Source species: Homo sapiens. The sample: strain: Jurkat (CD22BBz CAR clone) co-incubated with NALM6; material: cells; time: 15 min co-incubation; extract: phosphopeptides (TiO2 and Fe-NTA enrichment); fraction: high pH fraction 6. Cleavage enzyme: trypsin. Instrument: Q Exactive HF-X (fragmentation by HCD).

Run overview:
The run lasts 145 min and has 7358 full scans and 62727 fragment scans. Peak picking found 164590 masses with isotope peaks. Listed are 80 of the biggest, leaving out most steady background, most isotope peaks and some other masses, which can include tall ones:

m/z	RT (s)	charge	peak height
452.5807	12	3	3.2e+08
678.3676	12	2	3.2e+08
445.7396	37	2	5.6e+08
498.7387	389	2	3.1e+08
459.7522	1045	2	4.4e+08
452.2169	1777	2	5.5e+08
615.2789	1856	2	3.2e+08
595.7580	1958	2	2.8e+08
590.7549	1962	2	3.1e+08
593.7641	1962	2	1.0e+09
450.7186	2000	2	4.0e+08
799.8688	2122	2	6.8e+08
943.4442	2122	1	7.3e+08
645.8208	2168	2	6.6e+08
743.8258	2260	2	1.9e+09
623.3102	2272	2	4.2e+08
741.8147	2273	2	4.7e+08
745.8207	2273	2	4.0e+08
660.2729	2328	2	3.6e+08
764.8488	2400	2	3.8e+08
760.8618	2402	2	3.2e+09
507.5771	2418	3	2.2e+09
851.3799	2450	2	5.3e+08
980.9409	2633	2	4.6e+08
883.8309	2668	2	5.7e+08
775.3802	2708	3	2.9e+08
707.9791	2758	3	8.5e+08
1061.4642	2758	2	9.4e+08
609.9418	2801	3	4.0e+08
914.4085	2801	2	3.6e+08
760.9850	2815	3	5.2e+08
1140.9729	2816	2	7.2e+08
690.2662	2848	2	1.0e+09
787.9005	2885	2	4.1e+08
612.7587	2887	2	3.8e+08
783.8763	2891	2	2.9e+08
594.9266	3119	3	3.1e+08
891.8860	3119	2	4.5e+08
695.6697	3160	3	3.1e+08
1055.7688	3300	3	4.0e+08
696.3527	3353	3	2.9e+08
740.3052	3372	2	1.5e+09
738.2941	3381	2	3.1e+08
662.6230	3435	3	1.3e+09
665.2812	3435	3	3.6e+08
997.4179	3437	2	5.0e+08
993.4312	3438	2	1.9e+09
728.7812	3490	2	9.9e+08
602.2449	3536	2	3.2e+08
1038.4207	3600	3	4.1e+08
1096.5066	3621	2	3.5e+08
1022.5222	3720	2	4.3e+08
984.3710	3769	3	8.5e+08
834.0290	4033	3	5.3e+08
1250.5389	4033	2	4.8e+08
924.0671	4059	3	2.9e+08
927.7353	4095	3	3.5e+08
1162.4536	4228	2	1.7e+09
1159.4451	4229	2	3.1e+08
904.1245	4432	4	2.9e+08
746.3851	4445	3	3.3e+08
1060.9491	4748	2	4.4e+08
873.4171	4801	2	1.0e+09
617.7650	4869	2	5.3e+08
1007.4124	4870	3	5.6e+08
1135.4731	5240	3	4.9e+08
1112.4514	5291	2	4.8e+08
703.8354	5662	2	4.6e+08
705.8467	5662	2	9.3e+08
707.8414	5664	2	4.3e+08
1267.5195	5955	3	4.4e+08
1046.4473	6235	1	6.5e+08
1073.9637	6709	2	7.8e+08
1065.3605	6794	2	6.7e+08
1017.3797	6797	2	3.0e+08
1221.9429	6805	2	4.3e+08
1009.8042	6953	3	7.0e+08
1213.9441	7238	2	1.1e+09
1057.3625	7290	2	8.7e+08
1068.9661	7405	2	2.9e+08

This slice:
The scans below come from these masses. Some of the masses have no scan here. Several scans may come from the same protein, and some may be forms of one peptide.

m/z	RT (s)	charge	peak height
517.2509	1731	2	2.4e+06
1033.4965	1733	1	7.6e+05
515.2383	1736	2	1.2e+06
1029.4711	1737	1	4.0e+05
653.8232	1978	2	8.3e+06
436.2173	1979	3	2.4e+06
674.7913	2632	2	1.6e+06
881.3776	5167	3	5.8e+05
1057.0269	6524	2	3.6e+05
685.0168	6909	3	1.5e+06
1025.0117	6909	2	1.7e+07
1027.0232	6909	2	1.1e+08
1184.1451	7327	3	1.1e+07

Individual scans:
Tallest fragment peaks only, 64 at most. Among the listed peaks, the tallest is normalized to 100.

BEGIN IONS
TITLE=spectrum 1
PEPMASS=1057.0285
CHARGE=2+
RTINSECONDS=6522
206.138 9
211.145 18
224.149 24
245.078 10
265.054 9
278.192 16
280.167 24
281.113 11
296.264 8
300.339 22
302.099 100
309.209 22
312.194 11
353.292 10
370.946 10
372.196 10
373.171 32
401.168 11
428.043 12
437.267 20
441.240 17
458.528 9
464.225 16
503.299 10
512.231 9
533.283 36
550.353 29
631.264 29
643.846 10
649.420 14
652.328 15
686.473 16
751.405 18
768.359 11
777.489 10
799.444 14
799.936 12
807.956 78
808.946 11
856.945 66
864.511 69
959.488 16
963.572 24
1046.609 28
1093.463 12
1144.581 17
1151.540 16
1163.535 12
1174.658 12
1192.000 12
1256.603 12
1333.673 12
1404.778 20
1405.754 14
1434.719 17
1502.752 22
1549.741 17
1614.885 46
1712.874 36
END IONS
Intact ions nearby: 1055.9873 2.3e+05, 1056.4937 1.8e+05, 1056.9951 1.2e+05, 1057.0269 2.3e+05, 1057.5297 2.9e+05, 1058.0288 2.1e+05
Peak identities:
309.209  y3 +SAK[Label:2H(4)]
437.267  y4 +Q
550.353  y5 +L
649.420  y6 +V
777.489  y7 +Q
864.511  y8 +S
963.572  y9 +V
1144.581  y10 +T[Phospho]
1502.752  y13 +TEQ
1712.874  y15 +PL
856.945  y15^2
302.099  b3 +GED
401.168  b4 +V
1046.609  y10-H3PO4
1174.658  y11-H3PO4
1404.778  y13-H3PO4
1614.885  y15-H3PO4
807.956  y15-H3PO4^2
1151.540  b11-H3PO4
373.171  a4
211.145  internal-PL
245.078  internal-ED
312.194  internal-PLT
Call: GEDVPLTEQT[Phospho]VSQVLQSAK[Label:2H(4)]
Assignment confidence: fairly high
From: Coatomer subunit zeta-1 (COPZ1, P61923)

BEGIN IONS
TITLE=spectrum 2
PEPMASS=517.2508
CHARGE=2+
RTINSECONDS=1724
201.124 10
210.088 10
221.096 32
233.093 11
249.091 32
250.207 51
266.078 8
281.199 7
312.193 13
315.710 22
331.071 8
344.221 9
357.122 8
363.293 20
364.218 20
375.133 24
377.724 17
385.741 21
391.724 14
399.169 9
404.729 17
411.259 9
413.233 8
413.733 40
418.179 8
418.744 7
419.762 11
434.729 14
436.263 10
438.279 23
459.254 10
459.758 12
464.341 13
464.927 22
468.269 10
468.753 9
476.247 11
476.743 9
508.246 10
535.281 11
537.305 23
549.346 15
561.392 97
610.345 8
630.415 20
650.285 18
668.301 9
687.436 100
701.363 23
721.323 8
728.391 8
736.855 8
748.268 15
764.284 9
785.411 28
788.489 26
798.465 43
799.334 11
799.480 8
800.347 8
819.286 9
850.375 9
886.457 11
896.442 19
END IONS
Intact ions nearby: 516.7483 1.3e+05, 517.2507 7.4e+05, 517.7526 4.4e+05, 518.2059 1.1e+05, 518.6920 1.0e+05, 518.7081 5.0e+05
Peak identities:
250.207  y2 +VK[Label:2H(4)]
363.293  y3 +L
464.341  y4 +T
561.392  y5 +P
281.199  y5^2
728.391  y6 +S[Phospho]
785.411  y7 +G
886.457  y8 +T
249.091  b2 +M[Oxidation]T
630.415  y6-H3PO4
315.710  y6-H3PO4^2
687.436  y7-H3PO4
344.221  y7-H3PO4^2
788.489  y8-H3PO4
434.729  y8-H2O^2
375.133  b4-H3PO4
221.096  a2
508.246  precursor-H2O^2
312.193  internal-PTL
411.259  internal-PTLV
Call: M[Oxidation]TGS[Phospho]PTLVK[Label:2H(4)]
Assignment confidence: high
From: Forkhead box protein P4 (FOXP4, Q8IVH2)

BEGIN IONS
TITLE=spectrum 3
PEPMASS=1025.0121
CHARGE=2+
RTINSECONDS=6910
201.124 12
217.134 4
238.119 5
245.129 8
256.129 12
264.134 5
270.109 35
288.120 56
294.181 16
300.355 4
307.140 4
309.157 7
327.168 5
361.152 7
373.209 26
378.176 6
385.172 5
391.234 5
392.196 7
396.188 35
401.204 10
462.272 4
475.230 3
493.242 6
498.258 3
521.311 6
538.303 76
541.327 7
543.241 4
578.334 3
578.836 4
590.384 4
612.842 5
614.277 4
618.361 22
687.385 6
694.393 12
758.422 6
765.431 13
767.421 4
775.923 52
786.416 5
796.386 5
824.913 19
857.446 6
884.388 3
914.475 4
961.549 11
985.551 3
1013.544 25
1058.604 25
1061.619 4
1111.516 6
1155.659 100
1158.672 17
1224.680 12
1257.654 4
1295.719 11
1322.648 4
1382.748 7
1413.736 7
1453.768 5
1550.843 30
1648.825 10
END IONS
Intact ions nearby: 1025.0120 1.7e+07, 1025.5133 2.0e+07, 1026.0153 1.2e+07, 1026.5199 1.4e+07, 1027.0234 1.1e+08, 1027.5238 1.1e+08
Peak identities:
294.181  y2 +FK
538.303  y4 +PF
694.393  y6 +GV
765.431  y7 +A
961.549  y9 +PV
1058.604  y10 +P
1155.659  y11 +P
578.334  y11^2
1322.648  y12 +S[Phospho]
1648.825  y16
824.913  y16^2
288.120  b3 +ATD
401.204  b4 +I
498.258  b5 +P
1224.680  y12-H3PO4
612.842  y12-H3PO4^2
1295.719  y13-H3PO4
1382.748  y14-H3PO4
1550.843  y16-H3PO4
775.923  y16-H3PO4^2
270.109  b3-H2O
796.386  b9-H3PO4
1257.654  b14-H3PO4
1413.736  b16-H3PO4
373.209  a4
217.134  internal-PF-CO
238.119  internal-PAS-H2O
245.129  internal-PF
256.129  internal-PAS
327.168  internal-PASA
391.234  internal-PPPV
392.196  internal-PFF
462.272  internal-PPPVA
521.311  internal-PPVAGV
578.836  y11^2 M+1
Call: ATDIPASAS[Phospho]PPPVAGVPFFK
Assignment confidence: high
From: Zinc finger protein 687 (ZNF687, Q8N1G0)

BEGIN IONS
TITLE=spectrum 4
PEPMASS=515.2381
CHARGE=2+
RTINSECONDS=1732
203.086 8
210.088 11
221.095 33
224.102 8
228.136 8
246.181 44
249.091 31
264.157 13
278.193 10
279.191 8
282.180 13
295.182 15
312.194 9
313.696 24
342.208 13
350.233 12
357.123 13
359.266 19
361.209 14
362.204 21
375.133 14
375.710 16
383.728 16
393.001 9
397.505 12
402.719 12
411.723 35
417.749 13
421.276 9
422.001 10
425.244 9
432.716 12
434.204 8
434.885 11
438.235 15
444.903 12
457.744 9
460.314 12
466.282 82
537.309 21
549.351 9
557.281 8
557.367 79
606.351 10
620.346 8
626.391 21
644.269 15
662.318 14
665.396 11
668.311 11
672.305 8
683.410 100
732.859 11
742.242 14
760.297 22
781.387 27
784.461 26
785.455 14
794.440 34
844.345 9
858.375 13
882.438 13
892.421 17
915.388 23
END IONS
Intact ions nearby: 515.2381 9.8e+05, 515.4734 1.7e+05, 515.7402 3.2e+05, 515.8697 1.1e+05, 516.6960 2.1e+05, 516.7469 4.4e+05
Against scan 2, this peptide measures about 4.03 Da lighter. The peaks in common include that scan's b2. Moved by the same mass, divided by the ion's charge: scan 2's y2 to 246.181, y3 to 359.266, y4 to 460.314, y5 to 557.367, y5^2 to 279.191.
Peak identities:
246.181  y2 +VK
359.266  y3 +L
460.314  y4 +T
557.367  y5 +P
279.191  y5^2
781.387  y7 +GS[Phospho]
882.438  y8 +T
249.091  b2 +M[Oxidation]T
626.391  y6-H3PO4
313.696  y6-H3PO4^2
683.410  y7-H3PO4
342.208  y7-H3PO4^2
784.461  y8-H3PO4
432.716  y8-H2O^2
375.133  b4-H3PO4
221.095  a2
312.194  internal-PTL
Call: M[Oxidation]TGS[Phospho]PTLVK
Assignment confidence: high
From: Forkhead box protein P4 (FOXP4, Q8IVH2)

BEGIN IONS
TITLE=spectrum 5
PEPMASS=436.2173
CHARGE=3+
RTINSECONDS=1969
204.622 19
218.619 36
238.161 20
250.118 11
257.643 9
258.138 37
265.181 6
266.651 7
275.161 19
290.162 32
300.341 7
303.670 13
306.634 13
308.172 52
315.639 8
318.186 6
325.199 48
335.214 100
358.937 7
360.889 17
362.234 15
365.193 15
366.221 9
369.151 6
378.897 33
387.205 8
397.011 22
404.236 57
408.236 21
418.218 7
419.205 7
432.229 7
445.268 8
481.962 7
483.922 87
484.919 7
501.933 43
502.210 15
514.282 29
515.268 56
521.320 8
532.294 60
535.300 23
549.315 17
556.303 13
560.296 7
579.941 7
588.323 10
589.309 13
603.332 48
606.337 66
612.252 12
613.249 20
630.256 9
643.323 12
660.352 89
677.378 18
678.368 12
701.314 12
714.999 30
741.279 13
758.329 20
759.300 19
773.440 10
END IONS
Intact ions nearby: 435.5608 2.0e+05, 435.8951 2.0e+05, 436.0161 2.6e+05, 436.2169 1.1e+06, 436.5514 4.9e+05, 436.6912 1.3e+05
Peak identities:
238.161  y2 +GR[Label:13C(6)]
335.214  y3 +P
502.210  y4 +S[Phospho]
315.639  y5^2 +Q
701.314  y6 +A
758.329  y7 +G
308.172  b3 +HGL
218.619  b4^2 +Q
549.315  b5 +L
275.161  b5^2
606.337  b6 +G
303.670  b6^2
677.378  b7 +A
318.186  y3-NH3
404.236  y4-H3PO4
613.249  y5-NH3
306.634  y5-H2O^2
603.332  y6-H3PO4
773.440  y8-H3PO4
290.162  b3-H2O
418.218  b4-H2O
419.205  b4-NH3
266.651  b5-NH3^2
588.323  b6-H2O
589.309  b6-NH3
660.352  b7-NH3
521.320  a5
Call: HGLQLGAQS[Phospho]PGR[Label:13C(6)]
Assignment confidence: high
From: Zinc finger protein 687 (ZNF687, Q8N1G0)

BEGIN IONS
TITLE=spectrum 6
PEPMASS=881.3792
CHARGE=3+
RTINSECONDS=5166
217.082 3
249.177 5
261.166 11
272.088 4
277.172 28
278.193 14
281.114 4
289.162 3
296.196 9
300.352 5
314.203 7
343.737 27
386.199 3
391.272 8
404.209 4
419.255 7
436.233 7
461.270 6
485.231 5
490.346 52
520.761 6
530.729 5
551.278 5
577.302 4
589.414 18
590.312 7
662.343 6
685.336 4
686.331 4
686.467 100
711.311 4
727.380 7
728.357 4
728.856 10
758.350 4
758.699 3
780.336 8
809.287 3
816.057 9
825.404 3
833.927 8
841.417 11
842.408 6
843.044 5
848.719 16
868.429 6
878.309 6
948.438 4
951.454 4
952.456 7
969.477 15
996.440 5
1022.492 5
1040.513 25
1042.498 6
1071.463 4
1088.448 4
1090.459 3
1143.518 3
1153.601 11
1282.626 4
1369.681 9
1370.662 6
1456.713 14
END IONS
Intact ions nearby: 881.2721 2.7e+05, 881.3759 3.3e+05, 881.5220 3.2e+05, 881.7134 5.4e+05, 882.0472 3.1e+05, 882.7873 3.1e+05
Peak identities:
314.203  y2 +YK[Label:2H(4)]
461.270  y3 +F
590.312  y4 +E
727.380  y5 +H
841.417  y6 +N
969.477  y7 +Q
1040.513  y8 +A
520.761  y8^2
1153.601  y9 +L
577.302  y9^2
1282.626  y10 +E
1369.681  y11 +S
685.336  y11^2
1456.713  y12 +S
728.856  y12^2
833.927  y14^2 +PI
809.287  b6
951.454  y7-H2O
952.456  y7-NH3
1022.492  y8-H2O
825.404  y14-NH3^2
868.429  y15-H3PO4^2
948.438  y16-H3PO4^2
272.088  b3-H3PO4
404.209  b4-H3PO4
551.278  b5-H3PO4
711.311  b6-H3PO4
878.309  b7-H3PO4
1088.448  b9-H3PO4
848.719  precursor-H3PO4^3
Call: SS[Phospho]DK[Label:2H(4)]FC[Carbamidomethyl]S[Phospho]PISSELAQNHEFYK[Label:2H(4)]
Assignment confidence: medium
Alternative assignments: S[Phospho]SDK[Label:2H(4)]FC[Carbamidomethyl]S[Phospho]PISSELAQNHEFYK[Label:2H(4)] - very low
Localization is not certain.
From: Forkhead box protein P4 (FOXP4, Q8IVH2)

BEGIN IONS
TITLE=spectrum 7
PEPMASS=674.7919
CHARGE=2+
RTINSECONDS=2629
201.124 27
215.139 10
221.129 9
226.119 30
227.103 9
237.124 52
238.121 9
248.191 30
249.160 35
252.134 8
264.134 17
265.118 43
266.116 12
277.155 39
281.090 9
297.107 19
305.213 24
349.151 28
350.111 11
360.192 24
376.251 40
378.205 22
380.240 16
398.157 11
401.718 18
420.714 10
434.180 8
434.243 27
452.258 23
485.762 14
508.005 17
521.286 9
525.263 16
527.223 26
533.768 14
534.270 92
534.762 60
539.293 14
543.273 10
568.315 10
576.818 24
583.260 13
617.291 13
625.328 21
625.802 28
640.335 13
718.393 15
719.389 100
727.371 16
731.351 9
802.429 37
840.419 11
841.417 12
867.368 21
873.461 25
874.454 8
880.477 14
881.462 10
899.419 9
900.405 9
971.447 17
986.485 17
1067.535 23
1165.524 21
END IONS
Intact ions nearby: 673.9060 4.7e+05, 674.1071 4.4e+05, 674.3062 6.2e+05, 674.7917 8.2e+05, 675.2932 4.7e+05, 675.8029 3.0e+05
Peak identities:
248.191  y2 +PK[Label:2H(4)]
305.213  y3 +G
521.286  y5 +SE
719.389  y7 +PT
900.405  y8 +T[Phospho]
971.447  y9 +A
281.090  b2 +LS[Phospho]
802.429  y8-H3PO4
401.718  y8-H3PO4^2
873.461  y9-H3PO4
485.762  y10-H3PO4^2
625.802  precursor-H3PO4^2
350.111  internal-PAT[Phospho]
Call: LS[Phospho]PAT[Phospho]PTSEGPK[Label:2H(4)]
Assignment confidence: high
From: Zinc finger protein 687 (ZNF687, Q8N1G0)

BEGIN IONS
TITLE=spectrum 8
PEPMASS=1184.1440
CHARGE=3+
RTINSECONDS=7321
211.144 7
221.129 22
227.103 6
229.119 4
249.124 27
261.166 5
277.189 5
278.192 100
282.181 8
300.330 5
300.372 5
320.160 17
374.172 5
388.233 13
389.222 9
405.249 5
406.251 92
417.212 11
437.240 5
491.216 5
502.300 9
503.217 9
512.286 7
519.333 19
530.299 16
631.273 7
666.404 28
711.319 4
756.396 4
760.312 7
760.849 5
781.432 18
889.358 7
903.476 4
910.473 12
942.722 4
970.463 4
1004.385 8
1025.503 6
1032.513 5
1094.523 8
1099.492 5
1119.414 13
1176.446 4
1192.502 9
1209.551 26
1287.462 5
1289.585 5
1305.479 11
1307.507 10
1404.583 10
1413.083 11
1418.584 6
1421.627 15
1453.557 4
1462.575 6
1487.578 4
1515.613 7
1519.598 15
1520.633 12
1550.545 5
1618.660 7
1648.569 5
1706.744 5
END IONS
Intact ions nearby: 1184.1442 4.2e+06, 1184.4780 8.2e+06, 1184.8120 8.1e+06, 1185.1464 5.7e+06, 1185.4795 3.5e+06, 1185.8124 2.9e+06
Peak identities:
278.192  y2 +PR[Label:13C(6)]
406.251  y3 +Q
519.333  y4 +I
666.404  y5 +F
781.432  y6 +D
910.473  y7 +E
1025.503  y8 +D
1192.502  y9 +S[Phospho]
249.124  b2 +TF
320.160  b3 +A
417.212  b4 +P
530.299  b5 +L
756.396  b7 +PE
1032.513  b9 +FE
261.166  y2-NH3
389.222  y3-NH3
1094.523  y9-H3PO4
1209.551  y10-H3PO4
1519.598  y12-H3PO4
760.312  y12-H3PO4^2
1618.660  y13-H3PO4
512.286  b5-H2O
221.129  a2
502.300  a5
211.144  internal-PL
227.103  internal-PE
229.119  internal-EV
282.181  internal-APL
374.172  internal-PEF
437.240  internal-PLPE
503.217  internal-PEFE
631.273  internal-PEFEQ
Call: TFAPLPEFEQEEDDGEVT[Phospho]EDS[Phospho]DEDFIQPR[Label:13C(6)]
Assignment confidence: high
From: E3 ubiquitin-protein ligase TRIM33 (TRIM33, Q9UPN9)

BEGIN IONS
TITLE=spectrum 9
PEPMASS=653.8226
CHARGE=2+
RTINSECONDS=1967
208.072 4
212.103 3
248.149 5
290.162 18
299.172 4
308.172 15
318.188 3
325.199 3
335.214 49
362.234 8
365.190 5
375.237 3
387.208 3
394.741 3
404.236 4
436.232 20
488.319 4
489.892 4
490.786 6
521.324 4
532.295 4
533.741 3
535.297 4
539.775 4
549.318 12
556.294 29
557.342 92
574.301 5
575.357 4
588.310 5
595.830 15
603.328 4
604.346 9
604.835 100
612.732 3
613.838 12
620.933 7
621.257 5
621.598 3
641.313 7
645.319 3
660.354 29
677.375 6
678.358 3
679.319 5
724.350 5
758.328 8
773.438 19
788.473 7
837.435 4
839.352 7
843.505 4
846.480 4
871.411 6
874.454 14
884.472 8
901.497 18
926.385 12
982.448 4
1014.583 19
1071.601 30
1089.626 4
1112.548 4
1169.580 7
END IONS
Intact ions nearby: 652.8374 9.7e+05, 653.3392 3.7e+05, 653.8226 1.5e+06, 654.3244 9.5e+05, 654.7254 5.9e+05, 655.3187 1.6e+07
The same neutral mass as scan 5, in a different charge state and at about the same time. Recurring here: scan 5's b3, b5, b7, y3 and y7.
Peak identities:
335.214  y3 +PGR[Label:13C(6)]
758.328  y7
871.411  y8 +L
1112.548  y10 +LQ
1169.580  y11 +G
308.172  b3 +HGL
436.232  b4 +Q
549.318  b5 +L
677.375  b7 +GA
318.188  y3-NH3
404.236  y4-H3PO4
603.328  y6-H3PO4
773.438  y8-H3PO4
901.497  y9-H3PO4
982.448  y9-NH3
1014.583  y10-H3PO4
1071.601  y11-H3PO4
290.162  b3-H2O
660.354  b7-NH3
874.454  b9-H3PO4
521.324  a5
604.835  precursor-H3PO4^2
299.172  internal-GLQ
Call: HGLQLGAQS[Phospho]PGR[Label:13C(6)]
Assignment confidence: high
From: Zinc finger protein 687 (ZNF687, Q8N1G0)

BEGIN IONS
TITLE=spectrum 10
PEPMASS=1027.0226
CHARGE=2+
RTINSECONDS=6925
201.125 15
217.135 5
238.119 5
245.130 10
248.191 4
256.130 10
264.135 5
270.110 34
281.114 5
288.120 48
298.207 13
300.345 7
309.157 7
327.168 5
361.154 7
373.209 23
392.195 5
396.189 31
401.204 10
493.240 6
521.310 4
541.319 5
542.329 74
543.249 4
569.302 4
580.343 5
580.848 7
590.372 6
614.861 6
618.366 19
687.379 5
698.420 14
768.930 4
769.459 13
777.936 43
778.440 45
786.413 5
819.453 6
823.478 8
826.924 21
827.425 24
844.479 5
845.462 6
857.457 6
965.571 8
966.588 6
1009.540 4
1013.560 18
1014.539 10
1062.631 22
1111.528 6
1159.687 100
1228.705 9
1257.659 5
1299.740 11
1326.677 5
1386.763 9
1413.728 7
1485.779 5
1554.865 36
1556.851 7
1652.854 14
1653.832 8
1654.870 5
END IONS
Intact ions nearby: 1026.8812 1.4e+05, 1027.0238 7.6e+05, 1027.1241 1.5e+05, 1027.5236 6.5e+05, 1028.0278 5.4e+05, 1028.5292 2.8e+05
Compared with scan 3, this peptide measures about 4.02 Da heavier. Shared peaks include scan 3's b3 and b4. Moved by the same mass: scan 3's y2 to 298.207, y4 to 542.329, y6 to 698.420, y7 to 769.459, y9 to 965.571.
Peak identities:
298.207  y2 +FK[Label:2H(4)]
542.329  y4 +PF
698.420  y6 +GV
769.459  y7 +A
965.571  y9 +PV
1062.631  y10 +P
1159.687  y11 +P
580.343  y11^2
1326.677  y12 +S[Phospho]
1652.854  y16
826.924  y16^2
288.120  b3 +ATD
401.204  b4 +I
569.302  b6 +PA
1228.705  y12-H3PO4
614.861  y12-H3PO4^2
1299.740  y13-H3PO4
1386.763  y14-H3PO4
1554.865  y16-H3PO4
777.936  y16-H3PO4^2
270.110  b3-H2O
1257.659  b14-H3PO4
1413.728  b16-H3PO4
373.209  a4
217.135  internal-PF-CO
238.119  internal-PAS-H2O
245.130  internal-PF
256.130  internal-PAS
327.168  internal-PASA
392.195  internal-PFF
521.310  internal-PPVAGV
778.440  y16-H3PO4^2 M+1
827.425  y16^2 M+1
Call: ATDIPASAS[Phospho]PPPVAGVPFFK[Label:2H(4)]
Assignment confidence: high
From: Zinc finger protein 687 (ZNF687, Q8N1G0)

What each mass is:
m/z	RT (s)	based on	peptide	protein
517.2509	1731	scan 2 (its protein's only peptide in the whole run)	M[Oxidation]TGS[Phospho]PTLVK[Label:2H(4)]	FOXP4 (rests on one peptide)
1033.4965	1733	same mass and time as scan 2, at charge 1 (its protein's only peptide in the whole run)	M[Oxidation]TGS[Phospho]PTLVK[Label:2H(4)]	FOXP4 (rests on one peptide)
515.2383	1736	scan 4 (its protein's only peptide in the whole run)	M[Oxidation]TGS[Phospho]PTLVK	FOXP4 (rests on one peptide)
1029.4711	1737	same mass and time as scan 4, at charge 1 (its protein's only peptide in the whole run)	M[Oxidation]TGS[Phospho]PTLVK	FOXP4 (rests on one peptide)
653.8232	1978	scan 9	HGLQLGAQS[Phospho]PGR[Label:13C(6)]	ZNF687
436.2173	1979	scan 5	HGLQLGAQS[Phospho]PGR[Label:13C(6)]	ZNF687
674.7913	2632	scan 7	LS[Phospho]PAT[Phospho]PTSEGPK[Label:2H(4)]	ZNF687
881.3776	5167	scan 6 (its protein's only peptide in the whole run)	SS[Phospho]DK[Label:2H(4)]FC[Carbamidomethyl]S[Phospho]PISSELAQNHEFYK[Label:2H(4)] (site uncertain)	FOXP4 (rests on one peptide)
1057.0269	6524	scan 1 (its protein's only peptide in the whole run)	GEDVPLTEQT[Phospho]VSQVLQSAK[Label:2H(4)]	COPZ1 (rests on one peptide)
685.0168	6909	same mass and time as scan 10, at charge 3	ATDIPASAS[Phospho]PPPVAGVPFFK[Label:2H(4)]	ZNF687
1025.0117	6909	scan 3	ATDIPASAS[Phospho]PPPVAGVPFFK	ZNF687
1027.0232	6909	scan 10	ATDIPASAS[Phospho]PPPVAGVPFFK[Label:2H(4)]	ZNF687
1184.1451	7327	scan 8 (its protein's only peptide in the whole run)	TFAPLPEFEQEEDDGEVT[Phospho]EDS[Phospho]DEDFIQPR[Label:13C(6)]	TRIM33 (rests on one peptide)

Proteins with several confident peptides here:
- Scans 2, 4 and 6: 2 peptides of Forkhead box protein P4 (FOXP4, Q8IVH2). These scans cover residues 442-462 and 551-559 of its 680 residues.
- Scans 3, 5, 7, 9 and 10: 3 peptides of Zinc finger protein 687 (ZNF687, Q8N1G0). These scans cover residues 245-264, 373-384 and 1049-1060 of its 1237 residues.